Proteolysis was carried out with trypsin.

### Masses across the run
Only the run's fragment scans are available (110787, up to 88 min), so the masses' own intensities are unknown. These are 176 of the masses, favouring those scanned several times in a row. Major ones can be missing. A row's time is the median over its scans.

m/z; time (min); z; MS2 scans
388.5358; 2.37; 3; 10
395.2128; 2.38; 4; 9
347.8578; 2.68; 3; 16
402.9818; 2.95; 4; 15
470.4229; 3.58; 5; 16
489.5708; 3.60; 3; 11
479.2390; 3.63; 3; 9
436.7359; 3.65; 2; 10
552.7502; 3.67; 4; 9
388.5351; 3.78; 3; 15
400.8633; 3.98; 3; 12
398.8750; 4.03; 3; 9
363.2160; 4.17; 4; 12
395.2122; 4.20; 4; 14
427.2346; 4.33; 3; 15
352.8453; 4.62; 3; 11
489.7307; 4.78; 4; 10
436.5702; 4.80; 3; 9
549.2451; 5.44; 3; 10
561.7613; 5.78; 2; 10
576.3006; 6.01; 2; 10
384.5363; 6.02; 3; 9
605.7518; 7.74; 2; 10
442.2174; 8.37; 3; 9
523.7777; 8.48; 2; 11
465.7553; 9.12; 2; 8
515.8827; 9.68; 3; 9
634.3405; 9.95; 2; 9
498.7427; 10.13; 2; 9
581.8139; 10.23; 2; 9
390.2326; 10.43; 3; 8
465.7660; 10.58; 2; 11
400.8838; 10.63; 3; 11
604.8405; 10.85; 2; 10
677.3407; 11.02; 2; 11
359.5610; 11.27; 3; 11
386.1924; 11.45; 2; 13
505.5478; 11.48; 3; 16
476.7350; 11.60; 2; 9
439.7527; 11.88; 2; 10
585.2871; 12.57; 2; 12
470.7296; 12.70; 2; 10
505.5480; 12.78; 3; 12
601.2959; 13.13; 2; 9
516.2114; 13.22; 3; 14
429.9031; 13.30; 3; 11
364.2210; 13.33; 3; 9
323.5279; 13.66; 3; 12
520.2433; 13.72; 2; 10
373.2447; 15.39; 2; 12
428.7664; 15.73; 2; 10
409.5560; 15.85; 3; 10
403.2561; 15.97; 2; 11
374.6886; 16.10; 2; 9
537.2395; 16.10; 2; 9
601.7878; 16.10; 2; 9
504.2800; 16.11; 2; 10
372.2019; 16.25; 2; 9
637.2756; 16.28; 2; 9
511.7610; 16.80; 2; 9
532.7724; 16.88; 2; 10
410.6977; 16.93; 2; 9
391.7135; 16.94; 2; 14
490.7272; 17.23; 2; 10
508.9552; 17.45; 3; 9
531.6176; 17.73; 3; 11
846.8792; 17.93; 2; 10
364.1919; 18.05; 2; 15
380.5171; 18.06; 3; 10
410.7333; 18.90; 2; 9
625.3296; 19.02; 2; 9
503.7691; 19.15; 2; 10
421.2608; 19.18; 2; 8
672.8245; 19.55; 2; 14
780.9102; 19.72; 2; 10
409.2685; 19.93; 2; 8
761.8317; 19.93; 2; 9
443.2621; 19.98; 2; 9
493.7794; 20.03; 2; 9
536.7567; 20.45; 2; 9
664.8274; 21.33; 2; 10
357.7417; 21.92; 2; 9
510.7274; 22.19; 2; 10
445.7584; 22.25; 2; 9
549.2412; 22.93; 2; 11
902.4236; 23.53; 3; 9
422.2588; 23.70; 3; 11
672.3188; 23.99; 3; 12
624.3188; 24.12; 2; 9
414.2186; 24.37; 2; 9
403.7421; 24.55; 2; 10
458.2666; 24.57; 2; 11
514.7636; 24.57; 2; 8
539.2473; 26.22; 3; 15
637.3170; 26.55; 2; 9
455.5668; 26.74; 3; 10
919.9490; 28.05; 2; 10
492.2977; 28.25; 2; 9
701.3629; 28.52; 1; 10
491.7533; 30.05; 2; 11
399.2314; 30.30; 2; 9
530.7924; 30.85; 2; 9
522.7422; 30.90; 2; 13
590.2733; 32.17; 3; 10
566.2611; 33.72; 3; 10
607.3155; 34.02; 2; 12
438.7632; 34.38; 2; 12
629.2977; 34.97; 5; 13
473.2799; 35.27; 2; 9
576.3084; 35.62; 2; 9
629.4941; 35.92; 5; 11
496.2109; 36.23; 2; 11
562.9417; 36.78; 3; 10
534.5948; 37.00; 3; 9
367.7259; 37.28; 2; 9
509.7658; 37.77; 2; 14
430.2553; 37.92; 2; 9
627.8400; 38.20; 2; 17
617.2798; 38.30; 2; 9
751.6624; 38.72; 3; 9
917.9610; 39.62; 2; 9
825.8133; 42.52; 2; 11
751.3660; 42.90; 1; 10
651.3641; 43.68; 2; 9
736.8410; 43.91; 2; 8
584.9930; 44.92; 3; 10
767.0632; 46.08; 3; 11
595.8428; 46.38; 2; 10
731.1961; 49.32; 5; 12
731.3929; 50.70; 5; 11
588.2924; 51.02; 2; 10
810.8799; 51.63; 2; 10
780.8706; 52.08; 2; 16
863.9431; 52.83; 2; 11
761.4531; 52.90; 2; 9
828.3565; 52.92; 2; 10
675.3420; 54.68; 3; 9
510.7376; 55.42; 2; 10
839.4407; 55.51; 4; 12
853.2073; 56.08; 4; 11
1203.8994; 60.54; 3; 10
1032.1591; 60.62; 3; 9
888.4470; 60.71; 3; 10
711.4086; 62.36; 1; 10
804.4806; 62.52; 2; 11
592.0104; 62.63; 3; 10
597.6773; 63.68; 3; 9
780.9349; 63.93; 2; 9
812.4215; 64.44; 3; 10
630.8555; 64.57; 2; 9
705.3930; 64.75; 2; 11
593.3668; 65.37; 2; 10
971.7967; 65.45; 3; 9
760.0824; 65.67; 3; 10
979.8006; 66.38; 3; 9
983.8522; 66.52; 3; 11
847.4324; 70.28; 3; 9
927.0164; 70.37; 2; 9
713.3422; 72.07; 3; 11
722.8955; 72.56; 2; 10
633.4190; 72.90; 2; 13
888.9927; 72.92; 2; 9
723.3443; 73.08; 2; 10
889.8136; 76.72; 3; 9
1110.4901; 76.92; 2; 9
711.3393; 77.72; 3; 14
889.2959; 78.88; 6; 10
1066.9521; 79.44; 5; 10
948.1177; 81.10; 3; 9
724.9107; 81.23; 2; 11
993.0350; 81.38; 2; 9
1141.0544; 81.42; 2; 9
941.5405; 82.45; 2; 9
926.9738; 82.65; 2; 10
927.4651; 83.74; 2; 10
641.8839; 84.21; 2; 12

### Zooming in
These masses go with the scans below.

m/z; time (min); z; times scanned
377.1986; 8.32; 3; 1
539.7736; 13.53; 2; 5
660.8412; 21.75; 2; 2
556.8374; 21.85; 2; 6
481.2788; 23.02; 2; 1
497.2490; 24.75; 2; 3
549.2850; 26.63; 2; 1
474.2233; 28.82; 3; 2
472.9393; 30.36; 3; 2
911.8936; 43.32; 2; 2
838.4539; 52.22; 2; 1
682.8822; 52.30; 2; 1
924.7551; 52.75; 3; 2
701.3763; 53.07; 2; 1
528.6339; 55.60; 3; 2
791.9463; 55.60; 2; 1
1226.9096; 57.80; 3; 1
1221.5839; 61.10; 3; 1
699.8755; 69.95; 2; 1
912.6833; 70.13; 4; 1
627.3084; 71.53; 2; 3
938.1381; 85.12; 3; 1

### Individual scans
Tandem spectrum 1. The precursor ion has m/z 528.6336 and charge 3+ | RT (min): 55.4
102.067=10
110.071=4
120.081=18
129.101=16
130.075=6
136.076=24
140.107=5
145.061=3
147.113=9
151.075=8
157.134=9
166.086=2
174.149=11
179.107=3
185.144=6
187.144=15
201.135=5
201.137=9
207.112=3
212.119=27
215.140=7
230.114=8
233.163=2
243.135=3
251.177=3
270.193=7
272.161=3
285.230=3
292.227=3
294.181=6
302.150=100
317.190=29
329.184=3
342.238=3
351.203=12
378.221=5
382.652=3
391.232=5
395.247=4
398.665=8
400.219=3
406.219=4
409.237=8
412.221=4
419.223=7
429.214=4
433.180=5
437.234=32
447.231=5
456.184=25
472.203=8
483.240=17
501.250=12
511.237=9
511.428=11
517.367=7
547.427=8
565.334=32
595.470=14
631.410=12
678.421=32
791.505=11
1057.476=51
Interpreted peaks: 120.081 immonium F; 129.101 y1-18; 136.076 immonium Y; 147.113 y1; 272.161 internal-TIG; 294.181 y2; 329.184 b3; 351.203 y3; 400.219 b4; 565.334 y5; 678.421 y6; 791.505 y7
Plausible peptides: {"VTQAAGYTLITIGFK as its M+1 isotope": 0.99}

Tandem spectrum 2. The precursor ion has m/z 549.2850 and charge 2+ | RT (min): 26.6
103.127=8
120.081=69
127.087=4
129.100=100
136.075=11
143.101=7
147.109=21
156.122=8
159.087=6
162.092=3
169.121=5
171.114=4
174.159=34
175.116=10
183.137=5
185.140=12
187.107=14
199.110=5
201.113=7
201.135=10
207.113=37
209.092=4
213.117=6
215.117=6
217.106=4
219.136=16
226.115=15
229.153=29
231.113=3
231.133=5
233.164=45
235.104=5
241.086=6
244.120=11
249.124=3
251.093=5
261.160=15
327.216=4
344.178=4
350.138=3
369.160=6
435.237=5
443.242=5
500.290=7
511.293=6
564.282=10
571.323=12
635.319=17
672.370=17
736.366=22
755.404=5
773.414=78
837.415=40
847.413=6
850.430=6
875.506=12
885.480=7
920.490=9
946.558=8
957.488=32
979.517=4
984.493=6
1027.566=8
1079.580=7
Interpreted peaks: 120.081 immonium F; 175.116 y1; 233.164 a2; 261.160 b2; 435.237 y3; 564.282 y4; 571.323 y5-64; 635.319 y5; 672.370 y6-64; 736.366 y6; 773.414 y7-64; 837.415 y7; 920.490 y8-64
Plausible peptides: {"LFTTAELM[+15.9949]R": 0.99}

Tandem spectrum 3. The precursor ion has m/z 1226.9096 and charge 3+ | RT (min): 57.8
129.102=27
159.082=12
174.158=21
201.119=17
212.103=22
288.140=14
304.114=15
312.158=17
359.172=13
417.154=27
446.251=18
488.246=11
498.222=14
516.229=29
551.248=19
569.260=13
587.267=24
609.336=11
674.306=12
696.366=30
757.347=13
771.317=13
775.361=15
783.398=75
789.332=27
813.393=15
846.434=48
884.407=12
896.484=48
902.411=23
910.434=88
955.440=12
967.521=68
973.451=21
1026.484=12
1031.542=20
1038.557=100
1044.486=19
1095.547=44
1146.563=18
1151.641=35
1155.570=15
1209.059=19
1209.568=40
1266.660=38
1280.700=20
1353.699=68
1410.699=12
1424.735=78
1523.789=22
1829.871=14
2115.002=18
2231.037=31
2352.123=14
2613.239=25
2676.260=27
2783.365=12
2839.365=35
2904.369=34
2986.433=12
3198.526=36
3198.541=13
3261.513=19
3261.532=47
Interpreted peaks: 129.102 y1-18; 201.119 b2; 312.158 b3-18; 551.248 y4; 757.347 b7-18; 775.361 b7; 813.393 y6; 846.434 y7-64; 910.434 y7; 1095.547 y9; 1209.059 y21^2+; 1209.568 y21^2+ 13C; 1410.699 y12; 1829.871 y16; 2231.037 y20; 2613.239 y23-64; 2904.369 y26; 3198.526 y29-64
Plausible peptides: {"ISESPNFGGIM[+15.9949]LWDASQGFTNTVDGKPYVEQM[+15.9949]K": 0.90}

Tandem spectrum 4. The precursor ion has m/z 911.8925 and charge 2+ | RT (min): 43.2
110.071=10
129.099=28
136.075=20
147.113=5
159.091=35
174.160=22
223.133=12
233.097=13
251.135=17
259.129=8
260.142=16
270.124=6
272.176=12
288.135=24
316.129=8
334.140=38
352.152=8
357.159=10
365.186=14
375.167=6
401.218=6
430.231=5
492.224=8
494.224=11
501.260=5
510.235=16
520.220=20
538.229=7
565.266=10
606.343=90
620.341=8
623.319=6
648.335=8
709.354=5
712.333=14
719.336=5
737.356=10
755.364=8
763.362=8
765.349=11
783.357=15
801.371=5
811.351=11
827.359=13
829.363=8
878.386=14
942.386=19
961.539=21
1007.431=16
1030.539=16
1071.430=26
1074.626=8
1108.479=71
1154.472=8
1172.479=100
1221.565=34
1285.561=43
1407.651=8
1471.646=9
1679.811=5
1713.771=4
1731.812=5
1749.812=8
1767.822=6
Interpreted peaks: 136.075 immonium Y; 147.113 y1; 159.091 immonium W; 334.140 b3-18; 352.152 b3; 365.186 y3; 375.167 internal-STW; 401.218 internal-TWI; 430.231 y4-64; 494.224 y4; 510.235 a4; 520.220 b4-18; 538.229 b4; 565.266 y5; 648.335 y6-64; 712.333 y6; 763.362 y7-64; 827.359 y7; 878.386 y8-64; 942.386 y8; 1007.431 y9-64; 1071.430 y9; 1108.479 y10-64; 1154.472 y10-18; 1172.479 y10; 1221.565 y11-64; 1285.561 y11; 1407.651 y12-64; 1471.646 y12
Plausible peptides: {"YSTWITEDDFAEM[+15.9949]AK": 0.99}

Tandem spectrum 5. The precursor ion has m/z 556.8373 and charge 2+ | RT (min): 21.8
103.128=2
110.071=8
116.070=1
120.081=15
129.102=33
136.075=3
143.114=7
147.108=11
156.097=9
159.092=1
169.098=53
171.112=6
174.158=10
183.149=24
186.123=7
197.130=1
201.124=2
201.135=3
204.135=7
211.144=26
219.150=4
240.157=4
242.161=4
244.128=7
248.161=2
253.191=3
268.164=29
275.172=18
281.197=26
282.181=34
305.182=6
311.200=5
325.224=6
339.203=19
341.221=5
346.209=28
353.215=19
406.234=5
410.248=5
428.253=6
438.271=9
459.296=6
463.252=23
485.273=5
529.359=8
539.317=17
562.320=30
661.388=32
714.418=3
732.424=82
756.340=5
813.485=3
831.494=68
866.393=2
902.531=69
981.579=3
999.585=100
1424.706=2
Interpreted peaks: 129.102 y1-18; 169.098 internal-PA; 171.112 internal-AV; 183.149 a2; 211.144 b2; 248.161 y2; 268.164 internal-PAV; 282.181 b3; 305.182 y3; 339.203 internal-PAVA; 341.221 internal-AVAV; 406.234 y4; 438.271 internal-PAVAV; 463.252 y5; 562.320 y6; 661.388 y7; 714.418 y8-18; 732.424 y8; 813.485 y9-18; 831.494 y9; 902.531 y10; 981.579 y11-18; 999.585 y11
Plausible peptides: {"IPAVAVVGTGTK": 0.99}

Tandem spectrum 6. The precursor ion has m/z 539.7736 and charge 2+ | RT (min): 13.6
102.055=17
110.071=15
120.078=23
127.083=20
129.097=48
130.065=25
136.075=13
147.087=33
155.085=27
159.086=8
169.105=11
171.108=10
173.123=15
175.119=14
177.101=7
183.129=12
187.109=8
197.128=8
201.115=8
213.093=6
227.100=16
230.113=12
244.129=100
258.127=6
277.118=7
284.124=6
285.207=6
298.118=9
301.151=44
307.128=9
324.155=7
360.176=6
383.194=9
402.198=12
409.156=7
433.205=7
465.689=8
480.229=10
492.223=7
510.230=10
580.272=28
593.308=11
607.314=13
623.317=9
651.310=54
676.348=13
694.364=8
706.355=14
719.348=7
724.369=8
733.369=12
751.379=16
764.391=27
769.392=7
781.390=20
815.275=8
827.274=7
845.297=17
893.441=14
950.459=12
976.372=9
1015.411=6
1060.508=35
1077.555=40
Interpreted peaks: no ion series assigned
Plausible peptides: unassigned

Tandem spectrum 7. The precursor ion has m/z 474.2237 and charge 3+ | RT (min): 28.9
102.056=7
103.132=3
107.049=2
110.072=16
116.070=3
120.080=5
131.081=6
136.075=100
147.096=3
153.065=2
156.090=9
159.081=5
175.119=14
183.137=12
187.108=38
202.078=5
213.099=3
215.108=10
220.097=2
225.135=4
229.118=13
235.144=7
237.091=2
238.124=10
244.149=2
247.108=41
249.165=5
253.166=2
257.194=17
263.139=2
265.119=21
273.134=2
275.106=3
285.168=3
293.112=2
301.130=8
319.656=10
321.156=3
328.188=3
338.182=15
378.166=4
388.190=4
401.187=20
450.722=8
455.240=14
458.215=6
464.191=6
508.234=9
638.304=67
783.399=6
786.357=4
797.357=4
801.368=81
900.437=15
Interpreted peaks: 102.056 a1; 110.072 immonium H; 136.075 immonium Y; 175.119 y1; 229.118 internal-LD; 235.144 internal-VY-28; 238.124 y3^2+; 263.139 internal-VY; 265.119 a2; 273.134 internal-YH-28; 275.106 b2-18; 293.112 b2; 301.130 internal-YH; 319.656 y4^2+; 321.156 y2-17; 328.188 internal-LDV; 338.182 y2; 378.166 internal-DVY; 388.190 b3-18; 401.187 y5^2+; 450.722 y6^2+; 458.215 y3-17; 464.191 internal-YYH; 508.234 y7^2+; 638.304 y4; 801.368 y5; 900.437 y6
Plausible peptides: {"EYLDVYYHYR": 0.99}

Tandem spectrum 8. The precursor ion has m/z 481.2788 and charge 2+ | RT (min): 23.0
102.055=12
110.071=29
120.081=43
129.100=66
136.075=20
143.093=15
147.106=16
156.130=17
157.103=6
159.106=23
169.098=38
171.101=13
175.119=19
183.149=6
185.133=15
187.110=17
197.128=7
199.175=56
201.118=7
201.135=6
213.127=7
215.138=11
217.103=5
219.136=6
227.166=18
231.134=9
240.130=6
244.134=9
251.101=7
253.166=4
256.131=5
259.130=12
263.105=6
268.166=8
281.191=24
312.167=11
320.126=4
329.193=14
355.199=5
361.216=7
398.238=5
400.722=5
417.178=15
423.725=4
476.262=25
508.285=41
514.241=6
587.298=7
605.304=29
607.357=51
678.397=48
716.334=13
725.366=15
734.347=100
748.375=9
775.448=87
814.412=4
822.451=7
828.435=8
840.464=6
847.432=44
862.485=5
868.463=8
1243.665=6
Interpreted peaks: 120.081 immonium F; 169.098 b2-18; 175.119 y1; 187.110 b2; 256.131 internal-SPA; 268.166 internal-PAV; 355.199 b4; 361.216 y3; 508.285 y4; 607.357 y5; 678.397 y6; 775.448 y7; 862.485 y8
Plausible peptides: {"VSPAVFVSR": 0.99}

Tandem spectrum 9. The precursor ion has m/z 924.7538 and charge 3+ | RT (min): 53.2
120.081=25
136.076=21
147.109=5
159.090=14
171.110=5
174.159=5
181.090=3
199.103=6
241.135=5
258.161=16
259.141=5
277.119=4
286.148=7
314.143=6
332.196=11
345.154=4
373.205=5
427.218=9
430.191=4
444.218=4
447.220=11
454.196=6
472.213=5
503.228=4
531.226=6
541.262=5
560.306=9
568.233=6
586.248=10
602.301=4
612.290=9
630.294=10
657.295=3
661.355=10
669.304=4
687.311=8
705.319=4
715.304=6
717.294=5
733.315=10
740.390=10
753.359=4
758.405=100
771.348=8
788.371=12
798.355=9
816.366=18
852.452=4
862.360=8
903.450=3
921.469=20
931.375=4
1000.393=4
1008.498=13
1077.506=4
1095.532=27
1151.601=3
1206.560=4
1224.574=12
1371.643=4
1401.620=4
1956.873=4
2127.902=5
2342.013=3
Interpreted peaks: 120.081 immonium F; 136.076 immonium Y; 159.090 immonium W; 258.161 a2; 277.119 internal-FE; 332.196 y3; 345.154 internal-TGW; 427.218 internal-PTLD; 430.191 y4-17; 447.220 y4; 472.213 b4; 541.262 internal-PTLDN; 560.306 y5; 586.248 internal-PTDGTN; 630.294 b6; 661.355 y6; 740.390 y7-18; 758.405 y7; 788.371 a7; 798.355 b7-18; 816.366 b7; 903.450 y8-18; 921.469 y8; 1008.498 y9; 1077.506 y10-18; 1095.532 y10; 1206.560 y11-18; 1224.574 y11; 1371.643 y12; 1401.620 b13; 1956.873 y18
Plausible peptides: {"WVGETGWPTDGTNFESSYPTLDNAK": 0.99}

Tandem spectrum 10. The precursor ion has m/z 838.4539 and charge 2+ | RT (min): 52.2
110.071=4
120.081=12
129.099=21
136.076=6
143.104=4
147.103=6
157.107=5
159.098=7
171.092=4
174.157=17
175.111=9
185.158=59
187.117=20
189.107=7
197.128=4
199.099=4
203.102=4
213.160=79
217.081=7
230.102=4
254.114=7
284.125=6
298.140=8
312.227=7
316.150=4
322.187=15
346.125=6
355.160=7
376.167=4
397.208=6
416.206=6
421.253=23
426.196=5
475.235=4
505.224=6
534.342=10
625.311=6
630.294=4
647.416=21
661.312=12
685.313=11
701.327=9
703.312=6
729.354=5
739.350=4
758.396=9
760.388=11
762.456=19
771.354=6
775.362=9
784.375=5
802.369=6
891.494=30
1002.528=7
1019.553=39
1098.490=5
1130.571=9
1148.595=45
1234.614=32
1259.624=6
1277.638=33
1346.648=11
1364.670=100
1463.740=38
Interpreted peaks: 120.081 immonium F; 157.107 y1-18; 213.160 b2; 217.081 internal-SE; 298.140 internal-VSE-18; 312.227 b3; 316.150 internal-VSE; 322.187 y2; 346.125 internal-SEE; 421.253 y3; 534.342 y4; 762.456 y6; 891.494 y7; 1002.528 y8-17; 1019.553 y8; 1148.595 y9; 1259.624 y10-18; 1277.638 y10; 1346.648 y11-18; 1364.670 y11; 1463.740 y12
Plausible peptides: {"VLVSEEQEDLIVFR": 0.90}

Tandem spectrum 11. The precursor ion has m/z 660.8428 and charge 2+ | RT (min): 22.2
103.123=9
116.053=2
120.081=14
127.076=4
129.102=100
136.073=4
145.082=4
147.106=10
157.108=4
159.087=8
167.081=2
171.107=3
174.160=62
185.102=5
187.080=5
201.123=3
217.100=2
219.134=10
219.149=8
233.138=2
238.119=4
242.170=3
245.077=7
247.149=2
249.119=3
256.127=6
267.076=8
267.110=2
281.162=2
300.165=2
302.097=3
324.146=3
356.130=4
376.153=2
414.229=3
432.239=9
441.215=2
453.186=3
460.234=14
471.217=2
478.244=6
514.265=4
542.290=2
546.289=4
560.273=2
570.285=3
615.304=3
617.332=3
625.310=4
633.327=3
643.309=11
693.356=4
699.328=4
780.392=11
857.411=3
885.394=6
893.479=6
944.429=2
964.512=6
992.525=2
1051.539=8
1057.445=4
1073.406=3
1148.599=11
Interpreted peaks: 120.081 immonium F; 129.102 y1-18; 546.289 y5; 693.356 y6; 780.392 y7; 893.479 y8; 964.512 y9; 1051.539 y10; 1148.599 y11
Plausible peptides: {"ATPSALSFSPSQK": 0.90}

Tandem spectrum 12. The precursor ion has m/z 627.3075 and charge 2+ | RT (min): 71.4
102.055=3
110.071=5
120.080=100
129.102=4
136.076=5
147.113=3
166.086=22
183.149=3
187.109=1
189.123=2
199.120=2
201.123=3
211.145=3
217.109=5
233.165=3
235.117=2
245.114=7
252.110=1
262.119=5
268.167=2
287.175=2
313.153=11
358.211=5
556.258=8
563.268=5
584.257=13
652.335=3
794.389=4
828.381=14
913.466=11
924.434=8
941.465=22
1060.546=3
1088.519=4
Interpreted peaks: 110.071 immonium H; 120.080 immonium F; 166.086 y1; 235.117 internal-HP; 252.110 internal-NH; 262.119 b2; 313.153 y2; 358.211 internal-PFL; 584.257 b5; 828.381 b7; 913.466 a8; 924.434 b8-17; 941.465 b8; 1088.519 b9
Plausible peptides: {"FNANHPFLFF": 0.99}

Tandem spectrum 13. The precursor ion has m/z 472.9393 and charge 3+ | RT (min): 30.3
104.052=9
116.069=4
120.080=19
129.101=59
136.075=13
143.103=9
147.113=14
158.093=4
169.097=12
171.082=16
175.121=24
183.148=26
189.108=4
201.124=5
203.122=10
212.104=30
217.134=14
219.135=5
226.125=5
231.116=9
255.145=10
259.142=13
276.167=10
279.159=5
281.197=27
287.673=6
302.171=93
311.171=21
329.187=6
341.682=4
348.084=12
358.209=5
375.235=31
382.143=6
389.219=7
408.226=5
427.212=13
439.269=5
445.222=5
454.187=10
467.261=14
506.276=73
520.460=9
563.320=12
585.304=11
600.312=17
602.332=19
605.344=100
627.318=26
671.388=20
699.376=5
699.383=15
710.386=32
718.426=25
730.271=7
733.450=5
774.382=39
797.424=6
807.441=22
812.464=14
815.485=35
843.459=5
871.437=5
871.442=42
Interpreted peaks: 104.052 immonium M; 136.075 immonium Y; 158.093 y1-17; 175.121 y1; 259.142 y2-17; 276.167 y2; 311.171 internal-PNV; 341.682 b6-17^2+; 358.209 y3-17; 375.235 y3; 389.219 b3; 408.226 internal-PNVP; 439.269 internal-KPNV; 467.261 parent-17^3+; 506.276 y4; 563.320 y10^2+; 585.304 b5-17; 602.332 b5; 605.344 y5; 671.388 a6; 699.383 b6; 718.426 y6; 812.464 b7; 815.485 y7
Plausible peptides: {"YKPNVPIVMVTR": 0.99}

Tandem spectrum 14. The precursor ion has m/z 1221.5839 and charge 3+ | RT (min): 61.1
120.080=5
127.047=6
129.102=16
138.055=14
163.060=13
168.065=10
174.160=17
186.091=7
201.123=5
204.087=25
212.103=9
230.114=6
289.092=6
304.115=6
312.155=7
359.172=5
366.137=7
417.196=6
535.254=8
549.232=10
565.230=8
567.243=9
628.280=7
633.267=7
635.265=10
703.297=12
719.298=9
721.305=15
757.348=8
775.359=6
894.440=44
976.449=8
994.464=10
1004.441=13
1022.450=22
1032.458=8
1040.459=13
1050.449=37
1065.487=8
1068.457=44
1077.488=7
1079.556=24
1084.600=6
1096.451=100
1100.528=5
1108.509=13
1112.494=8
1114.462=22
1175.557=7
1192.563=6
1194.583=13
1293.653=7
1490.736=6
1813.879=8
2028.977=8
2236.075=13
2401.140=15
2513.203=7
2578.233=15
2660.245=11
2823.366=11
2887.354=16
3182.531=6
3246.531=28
Relative to scan 3, the neutral mass is about 15.98 Da lighter. The peaks in common include that scan's b2 and b7. Shifted by that mass: scan 3's y7 to 894.440, y9 to 1079.556, y16 to 1813.879.
Interpreted peaks: 120.080 immonium F; 129.102 y1-18; 201.123 b2; 304.115 internal-SES; 312.155 b3-18; 359.172 internal-PNF; 417.196 b4; 535.254 y4; 757.348 b7-18; 775.359 b7; 894.440 y7; 1079.556 y9; 1194.583 y10; 1293.653 y11; 1490.736 y13-18; 1813.879 y16; 2028.977 y18; 3182.531 y29-64; 3246.531 y29
Plausible peptides: {"ISESPNFGGIM[+15.9949]LWDASQGFTNTVDGKPYVEQMK": 0.90}

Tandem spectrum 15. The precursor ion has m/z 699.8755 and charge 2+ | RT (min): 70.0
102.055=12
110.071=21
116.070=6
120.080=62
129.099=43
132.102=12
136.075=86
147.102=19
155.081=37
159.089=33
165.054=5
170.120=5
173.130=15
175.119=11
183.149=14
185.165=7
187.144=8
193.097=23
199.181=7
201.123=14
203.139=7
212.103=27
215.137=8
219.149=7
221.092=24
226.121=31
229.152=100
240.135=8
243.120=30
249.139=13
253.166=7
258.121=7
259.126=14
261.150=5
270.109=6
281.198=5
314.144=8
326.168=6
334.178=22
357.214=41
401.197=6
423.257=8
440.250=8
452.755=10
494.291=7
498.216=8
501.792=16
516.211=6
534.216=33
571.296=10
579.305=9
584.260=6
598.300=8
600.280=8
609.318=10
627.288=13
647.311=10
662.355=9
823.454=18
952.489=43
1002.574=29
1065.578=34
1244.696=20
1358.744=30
Interpreted peaks: 102.055 immonium E; 136.075 immonium Y; 193.097 a2; 221.092 b2; 334.178 b3; 401.197 internal-TIDA; 423.257 y3; 494.291 y4; 609.318 y5; 662.355 y11-18^2+; 823.454 y7; 952.489 y8; 1065.578 y9
Plausible peptides: {"GYILETIDAYLK": 0.90}

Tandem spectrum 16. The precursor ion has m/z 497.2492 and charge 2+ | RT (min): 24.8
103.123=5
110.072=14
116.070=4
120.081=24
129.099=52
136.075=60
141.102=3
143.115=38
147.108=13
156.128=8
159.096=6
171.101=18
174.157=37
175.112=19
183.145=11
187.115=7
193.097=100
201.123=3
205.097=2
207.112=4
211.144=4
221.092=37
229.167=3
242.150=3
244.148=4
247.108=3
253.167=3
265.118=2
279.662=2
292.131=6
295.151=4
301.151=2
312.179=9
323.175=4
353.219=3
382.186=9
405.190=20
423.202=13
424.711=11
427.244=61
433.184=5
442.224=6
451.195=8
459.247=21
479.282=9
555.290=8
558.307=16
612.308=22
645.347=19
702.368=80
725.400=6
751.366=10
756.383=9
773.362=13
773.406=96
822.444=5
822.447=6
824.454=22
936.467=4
Interpreted peaks: 110.072 immonium H; 120.081 immonium F; 136.075 immonium Y; 193.097 a2; 221.092 b2; 279.662 y4^2+; 292.131 b3; 295.151 y2-17; 312.179 y2; 323.175 y5^2+; 442.224 y3-17; 459.247 y3; 558.307 y4; 645.347 y5; 702.368 y6; 756.383 y7-17; 773.406 y7; 936.467 y8
Plausible peptides: {"GYAGSVFHR": 0.99}

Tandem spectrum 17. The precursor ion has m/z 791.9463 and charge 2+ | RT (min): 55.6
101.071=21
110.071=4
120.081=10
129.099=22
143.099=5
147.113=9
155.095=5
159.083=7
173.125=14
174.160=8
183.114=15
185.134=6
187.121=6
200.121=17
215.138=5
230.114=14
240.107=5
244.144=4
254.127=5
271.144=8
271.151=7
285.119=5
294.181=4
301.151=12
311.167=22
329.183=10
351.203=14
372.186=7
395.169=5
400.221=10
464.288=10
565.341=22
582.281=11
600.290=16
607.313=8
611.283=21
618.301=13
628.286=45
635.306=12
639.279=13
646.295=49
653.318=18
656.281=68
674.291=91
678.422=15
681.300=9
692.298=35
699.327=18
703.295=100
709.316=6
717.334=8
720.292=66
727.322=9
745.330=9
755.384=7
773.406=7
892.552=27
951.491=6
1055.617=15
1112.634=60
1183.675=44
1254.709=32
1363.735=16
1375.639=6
Interpreted peaks: 101.071 immonium Q; 120.081 immonium F; 147.113 y1; 183.114 b2-18; 294.181 y2; 301.151 internal-TQA; 329.183 b3; 351.203 y3; 372.186 internal-TQAA; 400.221 b4; 464.288 y4; 565.341 y5; 678.422 y6; 892.552 y8; 1055.617 y9; 1112.634 y10; 1183.675 y11; 1254.709 y12
Plausible peptides: {"VTQAAGYTLITIGFK": 0.99}

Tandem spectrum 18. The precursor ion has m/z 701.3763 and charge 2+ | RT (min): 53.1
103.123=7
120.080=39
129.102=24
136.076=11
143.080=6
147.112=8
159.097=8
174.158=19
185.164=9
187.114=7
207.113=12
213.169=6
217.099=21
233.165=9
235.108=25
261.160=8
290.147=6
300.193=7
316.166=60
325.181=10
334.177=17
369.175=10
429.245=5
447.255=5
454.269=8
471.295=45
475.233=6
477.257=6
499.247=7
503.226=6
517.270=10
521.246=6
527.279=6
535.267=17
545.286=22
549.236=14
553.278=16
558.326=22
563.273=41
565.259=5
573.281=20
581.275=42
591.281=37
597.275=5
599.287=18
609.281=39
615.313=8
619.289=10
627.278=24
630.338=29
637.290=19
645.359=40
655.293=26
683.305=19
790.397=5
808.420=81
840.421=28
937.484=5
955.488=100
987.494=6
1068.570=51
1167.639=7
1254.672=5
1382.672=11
Interpreted peaks: 120.080 immonium F; 129.102 y1-18; 136.076 immonium Y; 147.112 y1; 207.113 a2; 217.099 b2-18; 233.165 internal-LF-28; 235.108 b2; 261.160 internal-LF; 300.193 internal-SVL; 316.166 b3-18; 334.177 b3; 429.245 b4-18; 447.255 b4; 454.269 y4-17; 471.295 y4; 558.326 y5; 645.359 y6; 790.397 y7-18; 808.420 y7; 937.484 y8-18; 955.488 y8; 1068.570 y9; 1167.639 y10; 1254.672 y11
Plausible peptides: {"FSVLFYSSPNLK": 0.99}

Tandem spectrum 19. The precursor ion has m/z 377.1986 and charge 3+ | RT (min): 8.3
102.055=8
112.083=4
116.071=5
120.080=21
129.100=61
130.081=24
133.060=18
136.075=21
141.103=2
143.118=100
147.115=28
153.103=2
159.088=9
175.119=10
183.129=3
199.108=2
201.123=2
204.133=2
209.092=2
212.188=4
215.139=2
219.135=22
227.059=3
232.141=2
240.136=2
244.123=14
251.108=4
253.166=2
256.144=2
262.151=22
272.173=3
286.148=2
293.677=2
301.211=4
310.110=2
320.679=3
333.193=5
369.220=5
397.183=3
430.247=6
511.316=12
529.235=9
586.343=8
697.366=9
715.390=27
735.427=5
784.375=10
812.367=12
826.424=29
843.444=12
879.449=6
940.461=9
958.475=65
Interpreted peaks: 102.055 immonium E; 143.118 a2; 147.115 y1; 153.103 b2-18; 293.677 y4^2+; 333.193 y2; 430.247 y3; 529.235 internal-DQER; 586.343 y4; 715.390 y5; 826.424 y6-17; 843.444 y6; 940.461 y7-18; 958.475 y7
Plausible peptides: {"GLDQERPWK as its M+1 isotope": 0.99}

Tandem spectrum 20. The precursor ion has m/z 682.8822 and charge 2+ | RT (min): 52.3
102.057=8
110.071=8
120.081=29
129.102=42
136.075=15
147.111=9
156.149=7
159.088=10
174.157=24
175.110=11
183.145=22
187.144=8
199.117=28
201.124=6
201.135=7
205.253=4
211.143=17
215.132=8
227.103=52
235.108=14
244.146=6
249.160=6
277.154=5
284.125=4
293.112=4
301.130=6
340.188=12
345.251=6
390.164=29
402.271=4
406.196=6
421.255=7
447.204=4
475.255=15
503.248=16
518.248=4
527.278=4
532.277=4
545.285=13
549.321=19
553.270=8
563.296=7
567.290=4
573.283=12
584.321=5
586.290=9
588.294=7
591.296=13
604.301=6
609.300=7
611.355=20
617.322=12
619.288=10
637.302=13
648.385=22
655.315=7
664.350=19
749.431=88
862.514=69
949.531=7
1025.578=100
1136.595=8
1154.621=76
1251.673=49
Interpreted peaks: 120.081 immonium F; 136.075 immonium Y; 201.124 internal-TV; 211.143 b2; 227.103 internal-PE; 249.160 internal-YL-28; 277.154 internal-YL; 293.112 internal-EY; 340.188 b3; 390.164 internal-PEY; 406.196 internal-EYL; 421.255 y3; 475.255 a4; 503.248 b4; 549.321 y4; 604.301 internal-PEYLT; 648.385 y5; 749.431 y6; 862.514 y7; 1025.578 y8; 1136.595 y9-18; 1154.621 y9; 1251.673 y10
Plausible peptides: {"LPEYLTVQFVR": 0.99}

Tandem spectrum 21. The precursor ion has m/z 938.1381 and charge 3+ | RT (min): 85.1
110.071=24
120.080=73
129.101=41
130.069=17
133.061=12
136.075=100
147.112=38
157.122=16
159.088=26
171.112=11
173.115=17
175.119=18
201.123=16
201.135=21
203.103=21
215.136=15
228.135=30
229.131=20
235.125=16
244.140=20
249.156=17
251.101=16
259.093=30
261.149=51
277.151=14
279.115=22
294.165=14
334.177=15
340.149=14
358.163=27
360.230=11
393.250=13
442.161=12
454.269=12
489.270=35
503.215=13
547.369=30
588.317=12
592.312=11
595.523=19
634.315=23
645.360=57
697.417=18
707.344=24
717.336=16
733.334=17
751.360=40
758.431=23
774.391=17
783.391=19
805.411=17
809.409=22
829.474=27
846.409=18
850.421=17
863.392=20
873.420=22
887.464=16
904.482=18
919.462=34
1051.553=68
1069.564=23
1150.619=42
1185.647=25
Interpreted peaks: 136.075 immonium Y; 147.112 y1; 259.093 b2; 340.149 b3-18; 358.163 b3; 360.230 y3; 489.270 y4; 503.215 b4-18; 634.315 b5; 645.360 y6; 717.336 b6-18; 758.431 y7; 829.474 y8; 1069.564 y10-17; 1185.647 y11
Plausible peptides: {"EEVYITEYLNLEEVQEALGVEVNK as its M+2 isotope": 0.80, "EEVYITEYLN[+0.9840]LEEVQEALGVEVNK as its M+1 isotope": 0.05}
Deamidation and a 13C precursor both add about 1 Da.

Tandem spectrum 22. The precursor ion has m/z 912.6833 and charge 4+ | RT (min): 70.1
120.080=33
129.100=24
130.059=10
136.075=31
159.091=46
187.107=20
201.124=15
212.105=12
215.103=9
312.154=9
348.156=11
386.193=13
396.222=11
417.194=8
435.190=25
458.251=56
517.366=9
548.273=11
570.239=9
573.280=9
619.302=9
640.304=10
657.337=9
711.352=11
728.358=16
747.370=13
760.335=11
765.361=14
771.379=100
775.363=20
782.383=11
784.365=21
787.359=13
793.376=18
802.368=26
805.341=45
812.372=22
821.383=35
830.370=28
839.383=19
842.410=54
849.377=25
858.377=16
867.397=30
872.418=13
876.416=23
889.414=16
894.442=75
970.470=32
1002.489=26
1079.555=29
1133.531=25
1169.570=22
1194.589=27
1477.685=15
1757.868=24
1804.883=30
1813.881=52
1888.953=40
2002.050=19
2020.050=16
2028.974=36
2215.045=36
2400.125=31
Interpreted peaks: 120.080 immonium F; 136.075 immonium Y; 159.091 immonium W; 201.124 b2; 312.154 b3-18; 417.194 b4; 747.370 a7; 775.363 b7; 889.414 b9; 894.442 y7; 1002.489 b10; 1079.555 y9; 1133.531 b11; 1194.589 y10; 1813.881 y16; 2028.974 y18; 2215.045 y20
Plausible peptides: {"ISESPNFGGIMLWDASQGFTNTVDGKPYVEQMK as its M+1 isotope": 0.85}

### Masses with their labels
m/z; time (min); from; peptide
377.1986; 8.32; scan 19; GLDQERPWK as its M+1 isotope
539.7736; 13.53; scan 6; unlabelled
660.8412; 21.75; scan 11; ATPSALSFSPSQK
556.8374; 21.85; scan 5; IPAVAVVGTGTK
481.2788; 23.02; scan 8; VSPAVFVSR
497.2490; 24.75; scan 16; GYAGSVFHR
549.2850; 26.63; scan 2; LFTTAELM[+15.9949]R
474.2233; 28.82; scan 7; EYLDVYYHYR
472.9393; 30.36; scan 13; YKPNVPIVMVTR
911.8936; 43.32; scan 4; YSTWITEDDFAEM[+15.9949]AK
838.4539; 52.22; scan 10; VLVSEEQEDLIVFR
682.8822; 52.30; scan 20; LPEYLTVQFVR
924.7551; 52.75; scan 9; WVGETGWPTDGTNFESSYPTLDNAK
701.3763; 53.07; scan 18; FSVLFYSSPNLK
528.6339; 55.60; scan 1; VTQAAGYTLITIGFK as its M+1 isotope
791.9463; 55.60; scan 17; VTQAAGYTLITIGFK
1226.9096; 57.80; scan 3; ISESPNFGGIM[+15.9949]LWDASQGFTNTVDGKPYVEQM[+15.9949]K
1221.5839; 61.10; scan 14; ISESPNFGGIM[+15.9949]LWDASQGFTNTVDGKPYVEQMK
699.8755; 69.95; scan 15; GYILETIDAYLK
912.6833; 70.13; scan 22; ISESPNFGGIMLWDASQGFTNTVDGKPYVEQMK as its M+1 isotope
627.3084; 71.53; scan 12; FNANHPFLFF
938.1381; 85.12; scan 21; EEVYITEYLNLEEVQEALGVEVNK as its M+2 isotope (uncertain)